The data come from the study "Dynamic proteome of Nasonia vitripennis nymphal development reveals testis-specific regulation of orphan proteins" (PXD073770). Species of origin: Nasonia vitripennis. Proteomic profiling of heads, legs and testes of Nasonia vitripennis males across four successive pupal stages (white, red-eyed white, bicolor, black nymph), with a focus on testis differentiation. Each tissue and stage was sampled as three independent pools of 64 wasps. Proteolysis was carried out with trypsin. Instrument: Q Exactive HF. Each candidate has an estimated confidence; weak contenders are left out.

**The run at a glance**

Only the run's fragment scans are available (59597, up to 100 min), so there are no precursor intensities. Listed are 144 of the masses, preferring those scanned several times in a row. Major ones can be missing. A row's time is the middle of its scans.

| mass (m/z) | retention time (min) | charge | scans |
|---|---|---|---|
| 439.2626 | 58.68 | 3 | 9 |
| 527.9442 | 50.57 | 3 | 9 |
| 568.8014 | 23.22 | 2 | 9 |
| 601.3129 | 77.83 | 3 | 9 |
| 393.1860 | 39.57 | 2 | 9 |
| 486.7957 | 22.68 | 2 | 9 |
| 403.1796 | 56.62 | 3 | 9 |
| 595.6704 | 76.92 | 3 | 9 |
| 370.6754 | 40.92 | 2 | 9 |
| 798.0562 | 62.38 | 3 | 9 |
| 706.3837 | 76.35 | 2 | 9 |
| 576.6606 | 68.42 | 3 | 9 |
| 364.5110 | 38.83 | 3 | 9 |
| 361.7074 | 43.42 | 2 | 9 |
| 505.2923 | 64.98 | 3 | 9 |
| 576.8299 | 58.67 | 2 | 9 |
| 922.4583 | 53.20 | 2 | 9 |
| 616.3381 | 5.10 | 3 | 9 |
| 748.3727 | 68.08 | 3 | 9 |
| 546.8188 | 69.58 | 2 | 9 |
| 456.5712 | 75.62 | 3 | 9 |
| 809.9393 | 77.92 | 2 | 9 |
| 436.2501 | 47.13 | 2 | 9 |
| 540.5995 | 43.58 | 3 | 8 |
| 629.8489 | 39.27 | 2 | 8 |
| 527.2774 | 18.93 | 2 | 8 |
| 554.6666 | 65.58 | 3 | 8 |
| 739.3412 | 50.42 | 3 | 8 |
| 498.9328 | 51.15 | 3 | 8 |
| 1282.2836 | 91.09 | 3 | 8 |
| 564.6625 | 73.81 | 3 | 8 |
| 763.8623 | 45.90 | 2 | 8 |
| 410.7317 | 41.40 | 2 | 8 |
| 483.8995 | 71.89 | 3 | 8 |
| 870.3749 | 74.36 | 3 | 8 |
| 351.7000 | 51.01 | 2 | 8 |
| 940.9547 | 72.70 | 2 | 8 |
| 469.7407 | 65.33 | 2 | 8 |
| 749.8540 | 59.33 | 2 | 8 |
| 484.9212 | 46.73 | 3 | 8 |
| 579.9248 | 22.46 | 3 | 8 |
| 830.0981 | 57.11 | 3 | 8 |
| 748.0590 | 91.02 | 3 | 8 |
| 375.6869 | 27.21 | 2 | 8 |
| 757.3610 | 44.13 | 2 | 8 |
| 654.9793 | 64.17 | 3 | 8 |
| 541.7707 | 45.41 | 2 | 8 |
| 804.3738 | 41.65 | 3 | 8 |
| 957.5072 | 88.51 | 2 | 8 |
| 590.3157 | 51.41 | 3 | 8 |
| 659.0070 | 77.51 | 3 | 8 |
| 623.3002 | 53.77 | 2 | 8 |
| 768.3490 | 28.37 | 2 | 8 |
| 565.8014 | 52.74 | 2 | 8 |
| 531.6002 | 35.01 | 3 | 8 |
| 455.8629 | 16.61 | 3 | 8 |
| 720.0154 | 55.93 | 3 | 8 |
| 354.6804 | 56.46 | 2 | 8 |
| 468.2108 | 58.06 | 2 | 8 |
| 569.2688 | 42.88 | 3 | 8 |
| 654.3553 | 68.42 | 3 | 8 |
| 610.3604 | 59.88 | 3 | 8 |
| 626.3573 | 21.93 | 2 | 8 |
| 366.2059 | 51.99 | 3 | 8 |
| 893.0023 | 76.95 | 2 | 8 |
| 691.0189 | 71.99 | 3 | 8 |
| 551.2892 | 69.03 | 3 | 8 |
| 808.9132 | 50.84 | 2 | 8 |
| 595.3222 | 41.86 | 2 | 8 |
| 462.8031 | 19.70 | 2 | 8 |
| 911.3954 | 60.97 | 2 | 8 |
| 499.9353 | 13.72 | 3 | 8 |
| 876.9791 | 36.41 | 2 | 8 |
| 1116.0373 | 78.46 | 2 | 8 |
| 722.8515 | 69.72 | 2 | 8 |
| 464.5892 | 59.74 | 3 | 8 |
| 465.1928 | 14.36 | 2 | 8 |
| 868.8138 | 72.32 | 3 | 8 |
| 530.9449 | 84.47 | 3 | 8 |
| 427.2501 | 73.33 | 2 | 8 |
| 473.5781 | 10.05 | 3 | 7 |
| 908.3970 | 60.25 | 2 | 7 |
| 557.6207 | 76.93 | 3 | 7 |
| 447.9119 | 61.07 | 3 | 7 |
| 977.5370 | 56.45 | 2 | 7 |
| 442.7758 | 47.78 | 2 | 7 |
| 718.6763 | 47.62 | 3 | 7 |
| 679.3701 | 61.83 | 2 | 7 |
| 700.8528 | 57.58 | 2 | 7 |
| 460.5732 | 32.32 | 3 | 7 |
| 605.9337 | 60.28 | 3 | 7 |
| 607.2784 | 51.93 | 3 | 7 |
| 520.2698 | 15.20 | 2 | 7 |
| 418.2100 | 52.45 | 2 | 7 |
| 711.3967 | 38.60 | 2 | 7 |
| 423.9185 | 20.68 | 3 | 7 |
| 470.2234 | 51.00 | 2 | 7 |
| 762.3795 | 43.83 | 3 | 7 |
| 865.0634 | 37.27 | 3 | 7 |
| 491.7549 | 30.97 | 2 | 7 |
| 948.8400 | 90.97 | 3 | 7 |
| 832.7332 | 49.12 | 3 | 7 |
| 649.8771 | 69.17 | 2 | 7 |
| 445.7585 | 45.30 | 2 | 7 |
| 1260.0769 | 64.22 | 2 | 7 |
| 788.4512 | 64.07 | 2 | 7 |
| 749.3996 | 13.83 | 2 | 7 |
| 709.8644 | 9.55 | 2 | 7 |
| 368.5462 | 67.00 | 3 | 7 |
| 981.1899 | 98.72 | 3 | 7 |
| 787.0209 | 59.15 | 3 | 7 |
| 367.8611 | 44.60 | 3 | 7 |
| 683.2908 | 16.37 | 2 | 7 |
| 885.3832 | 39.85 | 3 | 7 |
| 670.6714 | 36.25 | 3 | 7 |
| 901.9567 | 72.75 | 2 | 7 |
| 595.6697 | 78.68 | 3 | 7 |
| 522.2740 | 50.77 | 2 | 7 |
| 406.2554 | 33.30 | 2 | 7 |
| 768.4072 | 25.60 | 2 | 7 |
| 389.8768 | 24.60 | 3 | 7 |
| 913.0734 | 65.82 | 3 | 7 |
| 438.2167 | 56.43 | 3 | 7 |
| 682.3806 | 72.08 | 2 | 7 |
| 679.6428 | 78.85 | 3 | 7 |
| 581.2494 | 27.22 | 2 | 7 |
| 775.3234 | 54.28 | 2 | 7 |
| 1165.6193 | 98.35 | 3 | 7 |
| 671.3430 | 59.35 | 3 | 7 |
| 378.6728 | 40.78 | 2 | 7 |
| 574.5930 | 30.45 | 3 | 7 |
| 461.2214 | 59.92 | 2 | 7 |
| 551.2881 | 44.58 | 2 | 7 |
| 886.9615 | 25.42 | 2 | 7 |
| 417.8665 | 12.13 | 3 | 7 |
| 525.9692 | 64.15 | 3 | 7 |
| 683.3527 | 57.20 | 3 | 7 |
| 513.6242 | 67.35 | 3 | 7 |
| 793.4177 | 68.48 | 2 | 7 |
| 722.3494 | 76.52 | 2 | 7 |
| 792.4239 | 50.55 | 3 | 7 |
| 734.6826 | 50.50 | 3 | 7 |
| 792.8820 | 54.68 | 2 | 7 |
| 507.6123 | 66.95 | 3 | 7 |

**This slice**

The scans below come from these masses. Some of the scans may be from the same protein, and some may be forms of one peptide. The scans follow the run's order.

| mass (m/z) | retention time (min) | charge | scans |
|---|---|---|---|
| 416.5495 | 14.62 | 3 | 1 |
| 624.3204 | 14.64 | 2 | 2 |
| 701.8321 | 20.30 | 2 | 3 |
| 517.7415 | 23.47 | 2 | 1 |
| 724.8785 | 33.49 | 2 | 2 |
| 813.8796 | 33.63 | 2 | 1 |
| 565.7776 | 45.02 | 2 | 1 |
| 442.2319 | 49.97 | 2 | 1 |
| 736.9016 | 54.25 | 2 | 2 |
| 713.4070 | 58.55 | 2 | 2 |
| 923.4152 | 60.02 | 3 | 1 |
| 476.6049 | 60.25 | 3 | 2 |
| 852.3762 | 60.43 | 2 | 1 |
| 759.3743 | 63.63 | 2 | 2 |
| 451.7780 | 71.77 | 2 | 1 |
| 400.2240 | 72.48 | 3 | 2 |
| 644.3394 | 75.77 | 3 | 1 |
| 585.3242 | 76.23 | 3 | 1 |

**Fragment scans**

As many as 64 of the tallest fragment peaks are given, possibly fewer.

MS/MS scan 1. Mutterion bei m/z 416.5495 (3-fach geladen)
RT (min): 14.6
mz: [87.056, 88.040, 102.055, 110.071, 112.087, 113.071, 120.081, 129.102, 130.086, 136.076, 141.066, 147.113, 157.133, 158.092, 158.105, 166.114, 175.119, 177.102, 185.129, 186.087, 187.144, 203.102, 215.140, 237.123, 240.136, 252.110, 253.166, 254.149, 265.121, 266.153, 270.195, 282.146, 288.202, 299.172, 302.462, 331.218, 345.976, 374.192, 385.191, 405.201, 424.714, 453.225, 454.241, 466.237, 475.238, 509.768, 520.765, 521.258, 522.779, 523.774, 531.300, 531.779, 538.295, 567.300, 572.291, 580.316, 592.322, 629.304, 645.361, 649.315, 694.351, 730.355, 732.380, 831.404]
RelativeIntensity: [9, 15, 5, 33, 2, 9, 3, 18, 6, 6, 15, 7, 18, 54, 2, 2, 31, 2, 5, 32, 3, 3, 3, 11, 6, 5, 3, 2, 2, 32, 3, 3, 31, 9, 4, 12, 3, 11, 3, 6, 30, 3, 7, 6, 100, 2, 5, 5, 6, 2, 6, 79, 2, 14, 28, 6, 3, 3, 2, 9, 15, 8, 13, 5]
Plausible peptides:
1) NAITTTDAERR - very high, 99%
Peaks accounted for: 87.06 is a1, 88.04 is immonium D, 102.06 is immonium E, 112.09 is immonium R-NH3, 157.13 is int. AI-CO, 158.09 is a2, 166.11 is y2++, 175.12 is y1, 185.13 is int. AI, 186.09 is b2, 187.14 is int. IT-CO, 203.10 is int. TT, 215.14 is int. IT, 266.15 is y4++, 282.15 is b3-NH3, 299.17 is b3, 331.22 is y2, 374.19 is y6++, 424.71 is y7++, 466.24 is y8-H2O++, 475.24 is y8++, 522.78 is y9-H2O++, 531.30 is y4, 531.78 is y9++, 567.30 is y10++, 629.30 is y5-NH3, 730.36 is y6-NH3, 831.40 is y7-NH3

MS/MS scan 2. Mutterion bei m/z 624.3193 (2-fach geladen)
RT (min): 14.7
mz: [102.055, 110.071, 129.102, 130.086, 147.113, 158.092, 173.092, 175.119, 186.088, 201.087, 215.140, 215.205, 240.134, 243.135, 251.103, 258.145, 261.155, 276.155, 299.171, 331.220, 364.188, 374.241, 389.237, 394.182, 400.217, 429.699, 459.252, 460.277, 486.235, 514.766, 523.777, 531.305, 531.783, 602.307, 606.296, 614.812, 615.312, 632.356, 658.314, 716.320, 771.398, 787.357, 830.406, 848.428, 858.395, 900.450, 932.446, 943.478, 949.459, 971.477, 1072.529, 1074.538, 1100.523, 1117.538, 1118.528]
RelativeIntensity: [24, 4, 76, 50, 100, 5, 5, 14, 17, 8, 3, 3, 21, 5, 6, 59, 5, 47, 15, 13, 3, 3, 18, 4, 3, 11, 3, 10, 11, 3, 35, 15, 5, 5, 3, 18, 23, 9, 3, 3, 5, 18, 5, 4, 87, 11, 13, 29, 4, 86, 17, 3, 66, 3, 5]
The same neutral mass as scan 1, in a different charge state and at about the same time. Shared peaks include that scan's b2, b3, y1, y2, y4 and y9++.
Plausible peptides:
1) NAITTTDAERR - high, 90%
Peaks accounted for: 102.06 is immonium E, 158.09 is a2, 175.12 is y1, 186.09 is b2, 299.17 is b3, 331.22 is y2, 400.22 is b4, 531.31 is y4, 531.78 is y9++, 602.31 is b6, 615.31 is precursor-H2O++, 830.41 is y7-H2O, 848.43 is y7, 932.45 is y8-NH3, 949.46 is y8
Likely co-fragmented peptide: AEERETAALEK (2+), giving 147.11 is y1, 201.09 is b2, 276.16 is y2, 389.24 is y3, 460.28 is y4, 486.24 is b4, 716.32 is b6, 787.36 is b7, 858.40 is b8, 971.48 is b9, 1100.52 is b10

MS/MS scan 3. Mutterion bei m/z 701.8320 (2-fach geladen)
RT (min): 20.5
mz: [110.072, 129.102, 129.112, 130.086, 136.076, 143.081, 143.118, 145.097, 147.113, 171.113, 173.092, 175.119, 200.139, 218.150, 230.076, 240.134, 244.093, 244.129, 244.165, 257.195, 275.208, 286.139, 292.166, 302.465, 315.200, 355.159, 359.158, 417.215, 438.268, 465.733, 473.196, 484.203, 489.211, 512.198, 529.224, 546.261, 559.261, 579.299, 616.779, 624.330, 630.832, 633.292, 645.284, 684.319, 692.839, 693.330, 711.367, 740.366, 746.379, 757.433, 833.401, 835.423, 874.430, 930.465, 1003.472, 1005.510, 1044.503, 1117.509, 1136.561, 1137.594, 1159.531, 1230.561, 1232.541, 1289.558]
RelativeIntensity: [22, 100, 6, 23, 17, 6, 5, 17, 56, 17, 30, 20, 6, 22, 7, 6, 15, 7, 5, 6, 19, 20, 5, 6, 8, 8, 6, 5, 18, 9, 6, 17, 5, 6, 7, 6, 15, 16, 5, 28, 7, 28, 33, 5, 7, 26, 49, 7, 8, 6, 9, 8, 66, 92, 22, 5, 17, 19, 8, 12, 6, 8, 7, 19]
Plausible peptides:
1) TAADNPSLSENQR - very high, 99%
Peaks accounted for: 129.11 is immonium R, 145.10 is a2, 173.09 is b2, 175.12 is y1, 244.13 is b3, 359.16 is b4, 417.22 is y3, 465.73 is y8++, 473.20 is b5, 546.26 is y4, 633.29 is y5, 746.38 is y6, 833.40 is y7, 930.47 is y8, 1044.50 is y9, 1159.53 is y10, 1230.56 is y11

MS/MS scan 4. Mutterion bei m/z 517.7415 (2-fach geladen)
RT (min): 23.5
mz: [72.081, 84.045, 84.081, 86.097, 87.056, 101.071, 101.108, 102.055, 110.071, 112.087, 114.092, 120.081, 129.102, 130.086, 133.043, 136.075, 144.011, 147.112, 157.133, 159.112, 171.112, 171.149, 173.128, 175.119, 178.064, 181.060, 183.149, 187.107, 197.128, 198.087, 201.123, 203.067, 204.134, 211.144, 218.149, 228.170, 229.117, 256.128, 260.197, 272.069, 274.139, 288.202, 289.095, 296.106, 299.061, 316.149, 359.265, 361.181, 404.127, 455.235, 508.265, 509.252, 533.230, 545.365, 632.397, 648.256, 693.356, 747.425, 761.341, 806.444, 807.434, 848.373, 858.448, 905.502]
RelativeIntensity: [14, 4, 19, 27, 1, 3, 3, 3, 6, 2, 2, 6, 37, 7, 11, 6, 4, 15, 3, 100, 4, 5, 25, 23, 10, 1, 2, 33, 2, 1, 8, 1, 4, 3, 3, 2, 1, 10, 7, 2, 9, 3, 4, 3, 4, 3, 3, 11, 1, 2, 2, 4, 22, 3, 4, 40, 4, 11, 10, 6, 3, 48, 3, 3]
Plausible peptides:
1) SVSIDGDADR - very high, 99%
Peaks accounted for: 72.08 is immonium V, 86.10 is immonium L/I, 112.09 is immonium R-NH3, 159.11 is a2, 173.13 is int. SI-CO, 175.12 is y1, 187.11 is b2, 201.12 is int. SI, 229.12 is int. ID, 256.13 is b3-H2O, 274.14 is b3, 316.15 is int. SID, 361.18 is y3, 533.23 is y5, 648.26 is y6, 761.34 is y7, 848.37 is y8
Likely co-fragmented peptide: C(cam)QDSSVVIK (2+), giving 147.11 is y1, 260.20 is y2, 289.10 is b2, 359.27 is y3, 545.37 is y5, 632.40 is y6, 747.43 is y7

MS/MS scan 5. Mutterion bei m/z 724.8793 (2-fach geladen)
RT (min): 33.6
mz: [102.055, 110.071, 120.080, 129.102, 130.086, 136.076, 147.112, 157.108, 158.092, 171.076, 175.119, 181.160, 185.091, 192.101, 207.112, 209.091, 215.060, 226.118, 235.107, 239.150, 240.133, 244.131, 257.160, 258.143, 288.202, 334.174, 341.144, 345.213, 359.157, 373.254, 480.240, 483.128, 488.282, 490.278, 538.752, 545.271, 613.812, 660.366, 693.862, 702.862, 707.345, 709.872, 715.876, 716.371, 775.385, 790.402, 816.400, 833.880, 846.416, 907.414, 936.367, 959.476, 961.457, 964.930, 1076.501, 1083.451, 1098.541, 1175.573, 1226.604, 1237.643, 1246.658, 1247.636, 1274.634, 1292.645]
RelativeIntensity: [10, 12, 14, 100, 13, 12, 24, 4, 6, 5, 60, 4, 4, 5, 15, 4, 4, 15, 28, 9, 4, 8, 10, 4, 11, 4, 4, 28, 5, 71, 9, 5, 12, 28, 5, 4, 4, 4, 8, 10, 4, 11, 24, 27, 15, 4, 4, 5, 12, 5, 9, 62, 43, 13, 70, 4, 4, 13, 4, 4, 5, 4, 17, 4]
Plausible peptides:
1) SFVRPSGTEDVVR - very high, 99%
Peaks accounted for: 102.06 is immonium E, 120.08 is immonium F, 157.11 is y1-H2O, 158.09 is y1-NH3, 175.12 is y1, 185.09 is int. PS, 207.11 is a2, 235.11 is b2, 257.16 is y2-NH3, 334.17 is b3, 373.25 is y3, 480.24 is y9++, 488.28 is y4, 490.28 is b4, 538.75 is b10++, 715.88 is precursor-H2O++, 716.37 is precursor-NH3++, 775.39 is y7, 959.48 is y9, 961.46 is b9, 1076.50 is b10, 1098.54 is y10-NH3, 1175.57 is b11, 1274.63 is b12

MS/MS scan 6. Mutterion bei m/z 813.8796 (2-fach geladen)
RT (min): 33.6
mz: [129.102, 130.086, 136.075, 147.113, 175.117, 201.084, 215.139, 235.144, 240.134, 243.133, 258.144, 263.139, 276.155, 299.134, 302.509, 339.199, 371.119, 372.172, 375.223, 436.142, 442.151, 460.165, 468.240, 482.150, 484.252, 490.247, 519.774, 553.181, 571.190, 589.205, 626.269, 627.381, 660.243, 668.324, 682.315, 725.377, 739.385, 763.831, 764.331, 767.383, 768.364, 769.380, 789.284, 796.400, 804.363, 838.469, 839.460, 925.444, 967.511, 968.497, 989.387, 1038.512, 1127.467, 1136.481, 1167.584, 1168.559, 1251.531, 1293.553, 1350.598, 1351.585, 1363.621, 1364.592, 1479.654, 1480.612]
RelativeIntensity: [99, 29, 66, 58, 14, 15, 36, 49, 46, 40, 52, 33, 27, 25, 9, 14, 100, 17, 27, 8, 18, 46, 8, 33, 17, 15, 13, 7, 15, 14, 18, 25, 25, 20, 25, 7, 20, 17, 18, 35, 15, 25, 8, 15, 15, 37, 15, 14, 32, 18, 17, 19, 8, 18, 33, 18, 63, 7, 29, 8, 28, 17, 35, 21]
Plausible peptides:
1) VYAEC(cam)DRIEDVEK isolated at M+1 - very high, 99%
Peaks accounted for: 129.10 is y1-H2O, 130.09 is y1-NH3, 136.08 is immonium Y, 147.11 is y1, 235.14 is a2, 258.14 is y2-H2O, 263.14 is b2, 276.16 is y2, 375.22 is y3, 490.25 is y4, 626.27 is b10++, 682.32 is y11++, 804.36 is precursor-H2O++, 1251.53 is b10, 1350.60 is b11, 1363.62 is y11, 1479.65 is b12

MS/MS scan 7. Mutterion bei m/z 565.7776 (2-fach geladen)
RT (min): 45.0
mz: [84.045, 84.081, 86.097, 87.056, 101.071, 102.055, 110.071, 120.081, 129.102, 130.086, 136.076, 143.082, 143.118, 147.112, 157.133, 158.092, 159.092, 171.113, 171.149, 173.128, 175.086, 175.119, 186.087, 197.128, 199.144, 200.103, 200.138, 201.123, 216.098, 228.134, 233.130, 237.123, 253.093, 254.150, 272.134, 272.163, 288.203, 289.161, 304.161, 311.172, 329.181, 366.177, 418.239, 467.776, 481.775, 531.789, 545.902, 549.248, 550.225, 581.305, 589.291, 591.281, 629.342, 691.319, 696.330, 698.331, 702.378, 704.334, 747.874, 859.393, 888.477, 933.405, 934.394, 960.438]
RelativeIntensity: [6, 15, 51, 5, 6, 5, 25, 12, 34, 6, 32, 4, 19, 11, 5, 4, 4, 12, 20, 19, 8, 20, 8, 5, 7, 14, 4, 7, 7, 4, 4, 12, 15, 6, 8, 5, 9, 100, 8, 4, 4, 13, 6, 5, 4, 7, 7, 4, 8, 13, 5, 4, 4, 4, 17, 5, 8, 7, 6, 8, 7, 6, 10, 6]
Plausible peptides:
1) GLTYDYGSRV - very high, 99%
Peaks accounted for: 86.10 is immonium L/I, 136.08 is immonium Y, 143.12 is a2, 171.11 is b2, 254.15 is b3-H2O, 272.16 is b3, 418.24 is y4, 581.31 is y5, 696.33 is y6, 859.39 is y7, 960.44 is y8

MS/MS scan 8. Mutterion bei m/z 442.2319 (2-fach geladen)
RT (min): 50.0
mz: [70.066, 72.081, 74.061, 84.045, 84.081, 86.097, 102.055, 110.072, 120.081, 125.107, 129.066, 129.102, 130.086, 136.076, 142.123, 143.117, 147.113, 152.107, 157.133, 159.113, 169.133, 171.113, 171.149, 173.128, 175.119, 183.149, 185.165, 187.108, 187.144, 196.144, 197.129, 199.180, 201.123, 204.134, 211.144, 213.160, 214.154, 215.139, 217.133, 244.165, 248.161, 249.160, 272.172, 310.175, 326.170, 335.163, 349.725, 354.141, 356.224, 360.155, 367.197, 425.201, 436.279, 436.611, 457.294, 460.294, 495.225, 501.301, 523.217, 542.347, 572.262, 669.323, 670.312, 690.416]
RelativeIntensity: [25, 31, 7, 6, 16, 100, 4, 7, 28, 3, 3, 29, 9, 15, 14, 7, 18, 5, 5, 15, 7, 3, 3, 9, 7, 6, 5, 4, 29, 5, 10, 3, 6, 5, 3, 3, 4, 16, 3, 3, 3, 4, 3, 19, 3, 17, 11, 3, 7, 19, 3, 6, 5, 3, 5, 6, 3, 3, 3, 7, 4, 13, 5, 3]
Plausible peptides:
1) LTPFDYK - very high, 99%
Peaks accounted for: 70.07 is immonium P, 74.06 is immonium T, 84.08 is immonium K-NH3, 86.10 is immonium L/I, 120.08 is immonium F, 129.10 is y1-H2O, 130.09 is y1-NH3, 136.08 is immonium Y, 147.11 is y1, 187.14 is a2, 197.13 is b2-H2O, 215.14 is b2, 310.18 is y2, 335.16 is y5++, 360.16 is int. PFD, 425.20 is y3, 523.22 is int. PFDY, 669.32 is y5

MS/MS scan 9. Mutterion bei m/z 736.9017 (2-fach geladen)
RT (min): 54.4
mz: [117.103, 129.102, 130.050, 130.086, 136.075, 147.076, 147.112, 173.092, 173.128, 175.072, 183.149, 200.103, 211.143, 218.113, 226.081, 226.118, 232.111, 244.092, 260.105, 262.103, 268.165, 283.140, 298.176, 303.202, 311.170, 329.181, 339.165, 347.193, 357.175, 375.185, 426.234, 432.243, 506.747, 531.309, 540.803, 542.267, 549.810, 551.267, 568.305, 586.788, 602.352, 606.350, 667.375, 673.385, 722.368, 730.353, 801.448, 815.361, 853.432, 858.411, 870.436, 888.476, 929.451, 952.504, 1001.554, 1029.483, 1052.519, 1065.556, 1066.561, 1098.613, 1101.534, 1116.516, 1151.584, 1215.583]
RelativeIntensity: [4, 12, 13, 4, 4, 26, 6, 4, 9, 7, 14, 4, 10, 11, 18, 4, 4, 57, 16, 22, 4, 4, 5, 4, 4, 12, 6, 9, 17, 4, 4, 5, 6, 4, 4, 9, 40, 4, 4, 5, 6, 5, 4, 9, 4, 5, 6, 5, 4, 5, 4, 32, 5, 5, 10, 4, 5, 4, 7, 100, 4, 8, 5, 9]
Plausible peptides:
1) SSSLPLSQAAVEGVK - very high, 99%
Peaks accounted for: 129.10 is y1-H2O, 130.09 is y1-NH3, 147.08 is a2, 147.11 is y1, 175.07 is b2, 183.15 is int. LP-CO, 200.10 is int. QA, 211.14 is int. LP, 244.09 is b3-H2O, 262.10 is b3, 298.18 is int. SLP, 303.20 is y3, 311.17 is int. LSQ-H2O, 329.18 is int. LSQ, 347.19 is a4, 357.18 is b4-H2O, 375.19 is b4, 426.23 is int. PLSQ, 432.24 is y4, 531.31 is y5, 540.80 is y11-H2O++, 549.81 is y11++, 568.31 is int. PLSQAA, 602.35 is y6, 606.35 is y12++, 673.39 is y7, 801.45 is y8, 853.43 is b9-H2O, 888.48 is y9, 1001.55 is y10, 1098.61 is y11
Likely co-fragmented peptide: VC(cam)VSTIESGFM(ox)TK (2+), giving 260.11 is b2, 815.36 is y7, 1029.48 is y9, 1116.52 is y10, 1215.58 is y11

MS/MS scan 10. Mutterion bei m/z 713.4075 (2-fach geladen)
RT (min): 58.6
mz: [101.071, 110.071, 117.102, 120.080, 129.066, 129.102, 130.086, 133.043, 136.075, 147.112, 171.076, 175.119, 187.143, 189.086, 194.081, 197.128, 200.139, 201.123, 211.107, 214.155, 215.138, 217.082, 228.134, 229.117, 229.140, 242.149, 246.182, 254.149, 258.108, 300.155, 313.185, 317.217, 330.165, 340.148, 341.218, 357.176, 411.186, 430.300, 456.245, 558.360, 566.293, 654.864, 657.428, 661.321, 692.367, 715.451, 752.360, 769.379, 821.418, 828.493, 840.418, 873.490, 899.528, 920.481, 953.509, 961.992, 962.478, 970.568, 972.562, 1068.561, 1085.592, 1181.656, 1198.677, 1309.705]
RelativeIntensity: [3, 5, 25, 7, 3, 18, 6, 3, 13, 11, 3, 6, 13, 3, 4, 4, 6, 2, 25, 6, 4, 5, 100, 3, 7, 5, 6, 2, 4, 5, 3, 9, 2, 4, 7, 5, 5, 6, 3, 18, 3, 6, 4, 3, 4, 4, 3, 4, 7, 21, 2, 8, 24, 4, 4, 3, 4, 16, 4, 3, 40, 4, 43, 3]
Plausible peptides:
1) VQIDAANGVGALAVK - very high, 99%
Peaks accounted for: 101.07 is immonium Q, 129.07 is int. GA, 129.10 is y1-H2O, 130.09 is y1-NH3, 147.11 is y1, 200.14 is a2, 201.12 is int. ID-CO, 211.11 is b2-NH3, 214.16 is int. QI-CO, 228.13 is b2, 229.12 is int. ID, 242.15 is int. QI, 246.18 is y2, 258.11 is int. DAA, 300.16 is int. IDA, 313.19 is int. GALA, 317.22 is y3, 341.22 is b3, 357.18 is int. QID, 430.30 is y4, 456.25 is b4, 558.36 is y6, 654.86 is y14-H2O++, 657.43 is y7, 752.36 is b8-NH3, 769.38 is b8, 828.49 is y9, 899.53 is y10, 970.57 is y11, 1068.56 is y12-NH3, 1085.59 is y12, 1181.66 is y13-NH3, 1198.68 is y13, 1309.71 is y14-NH3

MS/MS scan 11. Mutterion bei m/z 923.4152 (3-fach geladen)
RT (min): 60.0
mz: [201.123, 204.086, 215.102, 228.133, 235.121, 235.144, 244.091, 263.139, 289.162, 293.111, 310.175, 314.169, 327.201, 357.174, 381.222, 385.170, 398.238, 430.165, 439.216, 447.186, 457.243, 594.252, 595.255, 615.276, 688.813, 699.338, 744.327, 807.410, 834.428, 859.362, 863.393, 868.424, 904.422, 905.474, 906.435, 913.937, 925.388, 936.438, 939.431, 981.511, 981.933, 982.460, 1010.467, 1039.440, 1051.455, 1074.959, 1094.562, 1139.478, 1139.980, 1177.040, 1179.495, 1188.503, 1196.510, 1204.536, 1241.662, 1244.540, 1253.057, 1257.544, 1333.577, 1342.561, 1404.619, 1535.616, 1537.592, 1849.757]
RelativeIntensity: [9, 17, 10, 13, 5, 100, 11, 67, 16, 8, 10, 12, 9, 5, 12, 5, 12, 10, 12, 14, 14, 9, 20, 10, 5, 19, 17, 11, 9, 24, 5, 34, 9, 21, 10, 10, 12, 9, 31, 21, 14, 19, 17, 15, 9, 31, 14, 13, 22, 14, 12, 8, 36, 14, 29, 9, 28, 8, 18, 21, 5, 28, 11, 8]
Plausible peptides:
1) YVINEADINSIGSC(cam)KEDC(cam)PYYEK isolated at M+1 - very high, 98%
Peaks accounted for: 235.14 is a2, 263.14 is b2, 327.20 is int. VIN, 357.17 is int. INE, 439.22 is y3, 699.34 is y5, 859.36 is y6, 925.39 is y15++, 981.93 is y16++, 1039.44 is y17++, 1074.96 is y18++, 1139.48 is y19++, 1139.98 is y19++ iso1, 1196.51 is y20++, 1244.54 is y21-NH3++, 1253.06 is y21++, 1535.62 is y12, 1849.76 is y15

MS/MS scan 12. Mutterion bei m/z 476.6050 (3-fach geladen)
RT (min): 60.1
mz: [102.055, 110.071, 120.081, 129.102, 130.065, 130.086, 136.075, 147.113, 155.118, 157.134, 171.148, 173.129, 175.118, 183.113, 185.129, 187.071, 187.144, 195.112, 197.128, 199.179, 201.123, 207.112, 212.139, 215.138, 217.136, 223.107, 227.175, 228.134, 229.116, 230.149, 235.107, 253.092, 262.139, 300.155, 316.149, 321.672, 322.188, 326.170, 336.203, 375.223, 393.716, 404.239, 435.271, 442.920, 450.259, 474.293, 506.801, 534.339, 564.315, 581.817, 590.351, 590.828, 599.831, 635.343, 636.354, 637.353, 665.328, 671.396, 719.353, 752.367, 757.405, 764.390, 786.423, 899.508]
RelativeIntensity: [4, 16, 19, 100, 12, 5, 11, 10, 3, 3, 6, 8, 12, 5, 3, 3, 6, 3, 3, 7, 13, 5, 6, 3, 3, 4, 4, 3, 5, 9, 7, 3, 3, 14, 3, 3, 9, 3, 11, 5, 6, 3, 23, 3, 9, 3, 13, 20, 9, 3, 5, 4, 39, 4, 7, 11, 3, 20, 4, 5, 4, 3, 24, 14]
Plausible peptides:
1) TKADILDHVLFR - very high, 99%
Peaks accounted for: 110.07 is immonium H, 120.08 is immonium F, 175.12 is y1, 187.07 is int. AD, 199.18 is int. IL-CO, 201.12 is int. DI-CO, 212.14 is b2-H2O, 227.18 is int. IL, 229.12 is int. DI, 230.15 is b2, 253.09 is int. DH, 300.16 is int. ADI, 322.19 is y2, 336.20 is y5++, 393.72 is y6++, 435.27 is y3, 442.92 is y11+++, 450.26 is y7++, 506.80 is y8++, 534.34 is y4, 564.32 is y9++, 590.83 is y10-H2O++, 599.83 is y10++, 671.40 is y5, 757.41 is b7, 786.42 is y6, 899.51 is y7

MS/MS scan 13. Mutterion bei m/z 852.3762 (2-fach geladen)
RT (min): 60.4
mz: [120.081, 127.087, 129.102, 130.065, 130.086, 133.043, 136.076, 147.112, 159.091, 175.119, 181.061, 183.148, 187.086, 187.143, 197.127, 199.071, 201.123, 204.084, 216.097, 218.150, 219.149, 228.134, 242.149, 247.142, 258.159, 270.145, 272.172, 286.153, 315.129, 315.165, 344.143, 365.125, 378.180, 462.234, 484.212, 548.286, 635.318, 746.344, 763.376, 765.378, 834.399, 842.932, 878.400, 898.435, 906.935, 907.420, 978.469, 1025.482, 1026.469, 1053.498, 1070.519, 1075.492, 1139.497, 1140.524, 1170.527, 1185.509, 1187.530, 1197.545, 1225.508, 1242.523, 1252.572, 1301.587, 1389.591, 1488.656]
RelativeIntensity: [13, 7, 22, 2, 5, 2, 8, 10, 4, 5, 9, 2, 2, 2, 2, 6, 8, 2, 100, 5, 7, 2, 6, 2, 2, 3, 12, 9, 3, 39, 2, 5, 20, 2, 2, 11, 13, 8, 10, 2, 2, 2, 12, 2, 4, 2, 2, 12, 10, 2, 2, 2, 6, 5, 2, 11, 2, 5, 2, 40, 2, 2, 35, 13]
Plausible peptides:
1) SQVFGC(cam)FDQSGIC(cam)AK - very high, 99%
Peaks accounted for: 120.08 is immonium F, 129.10 is y1-H2O, 130.09 is y1-NH3, 133.04 is immonium C(cam), 147.11 is y1, 199.07 is b2-NH3, 201.12 is y2-NH3, 216.10 is b2, 218.15 is y2, 219.15 is int. VF-CO, 228.13 is int. QV, 247.14 is int. VF, 315.17 is b3, 365.13 is int. FGC(cam), 378.18 is y3, 462.23 is b4, 548.29 is y5, 635.32 is y6, 746.34 is y7-NH3, 763.38 is y7, 878.40 is y8, 1185.51 is y10, 1242.52 is y11, 1389.59 is y12, 1488.66 is y13

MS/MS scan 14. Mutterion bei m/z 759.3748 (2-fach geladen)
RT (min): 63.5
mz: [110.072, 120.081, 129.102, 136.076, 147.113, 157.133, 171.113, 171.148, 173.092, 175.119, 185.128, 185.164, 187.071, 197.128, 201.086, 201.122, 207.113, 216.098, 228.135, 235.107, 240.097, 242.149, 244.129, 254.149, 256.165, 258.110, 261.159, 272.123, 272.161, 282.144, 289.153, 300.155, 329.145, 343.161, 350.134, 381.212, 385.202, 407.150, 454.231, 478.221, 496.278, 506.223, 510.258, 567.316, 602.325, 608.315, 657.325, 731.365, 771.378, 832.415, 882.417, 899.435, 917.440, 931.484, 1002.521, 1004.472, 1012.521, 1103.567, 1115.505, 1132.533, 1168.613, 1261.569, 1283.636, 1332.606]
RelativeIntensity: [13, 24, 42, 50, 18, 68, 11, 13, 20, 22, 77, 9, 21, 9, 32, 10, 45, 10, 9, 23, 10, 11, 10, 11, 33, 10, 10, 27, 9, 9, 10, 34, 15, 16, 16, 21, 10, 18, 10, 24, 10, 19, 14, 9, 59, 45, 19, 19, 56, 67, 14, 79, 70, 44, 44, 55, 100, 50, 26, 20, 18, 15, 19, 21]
Plausible peptides:
1) AYDGVIQYGTAGFR - very high, 99%
Peaks accounted for: 120.08 is immonium F, 136.08 is immonium Y, 175.12 is y1, 207.11 is a2, 235.11 is b2, 272.12 is int. DGV, 350.13 is b3, 506.22 is b5, 608.32 is y6, 771.38 is y7, 882.42 is y8-NH3, 899.44 is y8, 1012.52 is y9, 1168.61 is y11, 1283.64 is y12
Likely co-fragmented peptide: EGLLTAVTEPATTGR (2+), giving 187.07 is b2, 300.16 is b3, 602.33 is y6, 731.37 is y7, 832.42 is y8, 931.48 is y9, 1002.52 is y10, 1103.57 is y11

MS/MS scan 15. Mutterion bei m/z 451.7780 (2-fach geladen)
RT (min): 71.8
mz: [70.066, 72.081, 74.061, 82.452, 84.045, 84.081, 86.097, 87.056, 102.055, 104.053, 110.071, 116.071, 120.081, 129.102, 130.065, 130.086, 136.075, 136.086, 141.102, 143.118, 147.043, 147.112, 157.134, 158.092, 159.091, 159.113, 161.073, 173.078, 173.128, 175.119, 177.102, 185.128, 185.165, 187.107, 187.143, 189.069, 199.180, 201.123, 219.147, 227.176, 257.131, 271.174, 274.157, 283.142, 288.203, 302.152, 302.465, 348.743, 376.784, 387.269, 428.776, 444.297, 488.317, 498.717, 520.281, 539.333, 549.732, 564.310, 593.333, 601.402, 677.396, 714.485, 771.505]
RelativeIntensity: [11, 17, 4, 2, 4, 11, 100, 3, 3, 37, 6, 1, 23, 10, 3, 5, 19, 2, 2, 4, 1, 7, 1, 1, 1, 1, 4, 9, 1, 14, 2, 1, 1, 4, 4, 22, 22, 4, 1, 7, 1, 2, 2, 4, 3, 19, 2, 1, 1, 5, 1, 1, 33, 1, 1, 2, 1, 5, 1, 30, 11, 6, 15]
Plausible peptides:
1) MGLLTVLR - very high, 99%
Peaks accounted for: 72.08 is immonium V, 74.06 is immonium T, 86.10 is immonium L/I, 104.05 is immonium M, 158.09 is y1-NH3, 161.07 is a2, 173.13 is int. TV-CO, 175.12 is y1, 189.07 is b2, 199.18 is int. LL-CO, 201.12 is int. TV, 227.18 is int. LL, 271.17 is y2-NH3, 274.16 is a3, 288.20 is y2, 302.15 is b3, 348.74 is y6-H2O++, 387.27 is y3, 488.32 is y4, 601.40 is y5, 714.49 is y6, 771.51 is y7

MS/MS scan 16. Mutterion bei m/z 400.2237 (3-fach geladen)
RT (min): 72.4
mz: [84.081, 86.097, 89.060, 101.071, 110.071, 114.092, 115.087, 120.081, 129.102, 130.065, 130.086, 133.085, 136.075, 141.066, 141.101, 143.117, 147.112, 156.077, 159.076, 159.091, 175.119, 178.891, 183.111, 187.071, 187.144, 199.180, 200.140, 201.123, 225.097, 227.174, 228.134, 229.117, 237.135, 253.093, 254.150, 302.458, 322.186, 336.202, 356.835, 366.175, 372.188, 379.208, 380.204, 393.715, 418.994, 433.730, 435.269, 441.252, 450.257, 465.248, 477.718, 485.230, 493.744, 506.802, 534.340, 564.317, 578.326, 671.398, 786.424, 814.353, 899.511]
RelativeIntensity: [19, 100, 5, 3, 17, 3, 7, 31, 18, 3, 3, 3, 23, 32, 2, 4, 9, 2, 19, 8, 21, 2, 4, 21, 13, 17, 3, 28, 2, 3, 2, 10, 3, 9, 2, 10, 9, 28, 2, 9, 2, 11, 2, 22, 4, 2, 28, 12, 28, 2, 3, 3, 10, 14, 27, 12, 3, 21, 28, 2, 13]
Compared with scan 12, the neutral mass is about 229.14 Da lighter. The peaks in common include scan 12's y5, y5++, y6, y6++, y7, y7++, y8++ and y9++.
Plausible peptides:
1) ADILDHVLFR - very high, 99%
Peaks accounted for: 86.10 is immonium L/I, 110.07 is immonium H, 120.08 is immonium F, 159.08 is a2, 175.12 is y1, 187.07 is b2, 199.18 is int. IL-CO, 201.12 is int. DI-CO, 225.10 is int. DH-CO, 227.17 is int. IL, 229.12 is int. DI, 237.14 is int. HV, 253.09 is int. DH, 322.19 is y2, 336.20 is y5++, 366.18 is int. LDH, 393.72 is y6++, 435.27 is y3, 441.25 is y7-H2O++, 450.26 is y7++, 465.25 is int. LDHV, 506.80 is y8++, 534.34 is y4, 564.32 is y9++, 671.40 is y5, 786.42 is y6, 899.51 is y7

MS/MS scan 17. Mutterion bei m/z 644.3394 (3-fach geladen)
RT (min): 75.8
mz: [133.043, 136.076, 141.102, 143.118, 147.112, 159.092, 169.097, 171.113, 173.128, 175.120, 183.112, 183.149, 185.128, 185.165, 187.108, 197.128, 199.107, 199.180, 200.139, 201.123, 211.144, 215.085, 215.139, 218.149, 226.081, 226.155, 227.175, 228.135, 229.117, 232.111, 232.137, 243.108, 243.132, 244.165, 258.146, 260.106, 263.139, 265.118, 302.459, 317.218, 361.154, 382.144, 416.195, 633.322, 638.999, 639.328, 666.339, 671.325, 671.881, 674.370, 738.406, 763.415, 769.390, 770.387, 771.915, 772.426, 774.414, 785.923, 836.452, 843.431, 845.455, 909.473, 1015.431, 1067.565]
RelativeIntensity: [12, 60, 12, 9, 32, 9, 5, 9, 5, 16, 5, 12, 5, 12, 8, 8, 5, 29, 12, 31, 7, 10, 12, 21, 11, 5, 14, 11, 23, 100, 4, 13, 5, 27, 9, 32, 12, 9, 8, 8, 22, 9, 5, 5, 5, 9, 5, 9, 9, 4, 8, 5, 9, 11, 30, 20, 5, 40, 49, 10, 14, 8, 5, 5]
Plausible peptides:
1) C(cam)VTPMGLQEKIDEIVAK - high, 90%
Peaks accounted for: 133.04 is a1, 147.11 is y1, 200.14 is y2-H2O, 201.12 is y2-NH3, 218.15 is y2, 232.11 is a2, 260.11 is b2, 317.22 is y3, 361.15 is b3, 671.88 is y12++, 674.37 is y6, 785.92 is y14++, 836.45 is y15++

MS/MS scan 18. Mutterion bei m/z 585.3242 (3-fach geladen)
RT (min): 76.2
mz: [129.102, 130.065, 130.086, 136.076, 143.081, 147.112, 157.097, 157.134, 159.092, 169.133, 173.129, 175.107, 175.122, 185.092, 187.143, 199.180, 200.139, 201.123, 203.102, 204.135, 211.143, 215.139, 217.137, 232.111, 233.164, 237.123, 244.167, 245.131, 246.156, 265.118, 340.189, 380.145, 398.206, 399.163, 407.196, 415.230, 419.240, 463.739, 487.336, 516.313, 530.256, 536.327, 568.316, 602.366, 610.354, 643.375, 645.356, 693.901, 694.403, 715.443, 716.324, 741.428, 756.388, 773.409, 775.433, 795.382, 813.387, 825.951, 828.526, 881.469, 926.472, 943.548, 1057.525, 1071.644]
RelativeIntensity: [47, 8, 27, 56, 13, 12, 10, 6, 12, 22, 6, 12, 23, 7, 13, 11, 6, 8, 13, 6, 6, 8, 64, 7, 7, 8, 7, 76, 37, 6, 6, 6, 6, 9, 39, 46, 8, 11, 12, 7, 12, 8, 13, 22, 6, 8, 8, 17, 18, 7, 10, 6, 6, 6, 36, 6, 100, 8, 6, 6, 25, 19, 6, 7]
Plausible peptides:
1) TTYTDVKDLIDALKR isolated at M+2 - very high, 99%
Peaks accounted for: 136.08 is immonium Y, 175.11 is a2, 175.12 is y1, 185.09 is b2-H2O, 200.14 is y3-NH3++, 203.10 is b2, 244.17 is y4++, 380.15 is int. YTD, 487.34 is y4, 536.33 is y9++, 602.37 is y5, 643.38 is y11++, 693.90 is y12++, 694.40 is y12++ iso1, 715.44 is y6, 775.43 is y13++, 825.95 is y14++, 828.53 is y7, 943.55 is y8, 1071.64 is y9

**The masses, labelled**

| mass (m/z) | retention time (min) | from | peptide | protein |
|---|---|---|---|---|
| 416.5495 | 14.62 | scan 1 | NAITTTDAERR | Phosphoacetylglucosamine mutase (A0A7M7IQB0) |
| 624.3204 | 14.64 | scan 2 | NAITTTDAERR | Phosphoacetylglucosamine mutase (A0A7M7IQB0) |
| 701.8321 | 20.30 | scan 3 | TAADNPSLSENQR | Phosphoacetylglucosamine mutase (A0A7M7IQB0) |
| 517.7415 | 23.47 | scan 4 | SVSIDGDADR | Phosphoacetylglucosamine mutase (A0A7M7IQB0) |
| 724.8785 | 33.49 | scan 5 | SFVRPSGTEDVVR | Phosphoacetylglucosamine mutase (A0A7M7IQB0) |
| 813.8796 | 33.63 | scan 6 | VYAEC(cam)DRIEDVEK isolated at M+1 | Phosphoacetylglucosamine mutase (A0A7M7IQB0) |
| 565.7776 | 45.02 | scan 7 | GLTYDYGSRV | Uncharacterized protein (A0A7M7GDK8) |
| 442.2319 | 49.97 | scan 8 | LTPFDYK | Uncharacterized protein (A0A7M7GDK8) |
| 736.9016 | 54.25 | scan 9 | SSSLPLSQAAVEGVK | Phosphoacetylglucosamine mutase (A0A7M7IQB0) |
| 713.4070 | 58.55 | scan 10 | VQIDAANGVGALAVK | Phosphoacetylglucosamine mutase (A0A7M7IQB0) |
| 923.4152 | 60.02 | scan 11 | YVINEADINSIGSC(cam)KEDC(cam)PYYEK isolated at M+1 | Uncharacterized protein (A0A7M7GDK8) |
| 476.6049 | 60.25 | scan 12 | TKADILDHVLFR | Phosphoacetylglucosamine mutase (A0A7M7IQB0) |
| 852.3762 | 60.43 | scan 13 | SQVFGC(cam)FDQSGIC(cam)AK | Uncharacterized protein (A0A7M7GDK8) |
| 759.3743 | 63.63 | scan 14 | AYDGVIQYGTAGFR | Phosphoacetylglucosamine mutase (A0A7M7IQB0) |
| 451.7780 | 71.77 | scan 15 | MGLLTVLR | Phosphoacetylglucosamine mutase (A0A7M7IQB0) |
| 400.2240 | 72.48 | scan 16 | ADILDHVLFR | Phosphoacetylglucosamine mutase (A0A7M7IQB0) |
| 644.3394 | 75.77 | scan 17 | C(cam)VTPMGLQEKIDEIVAK | Phosphoacetylglucosamine mutase (A0A7M7IQB0) |
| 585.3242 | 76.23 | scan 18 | TTYTDVKDLIDALKR isolated at M+2 | Uncharacterized protein (A0A7M7GDK8) |

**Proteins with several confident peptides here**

- Scans 1, 2, 3, 4, 5, 6, 9, 10, 12, 14, 15, 16 and 17: 12 peptides of Phosphoacetylglucosamine mutase (100117559, A0A7M7IQB0). These scans cover residues 25-58, 140-154, 217-231, 280-289, 397-409, 470-497 and 503-528 of its 551 residues.
- Scans 7, 8, 11, 13 and 18: 5 peptides of Uncharacterized protein (A0A7M7GDK8). These scans cover residues 49-63, 321-358, 562-568 and 661-670 of its 670 residues.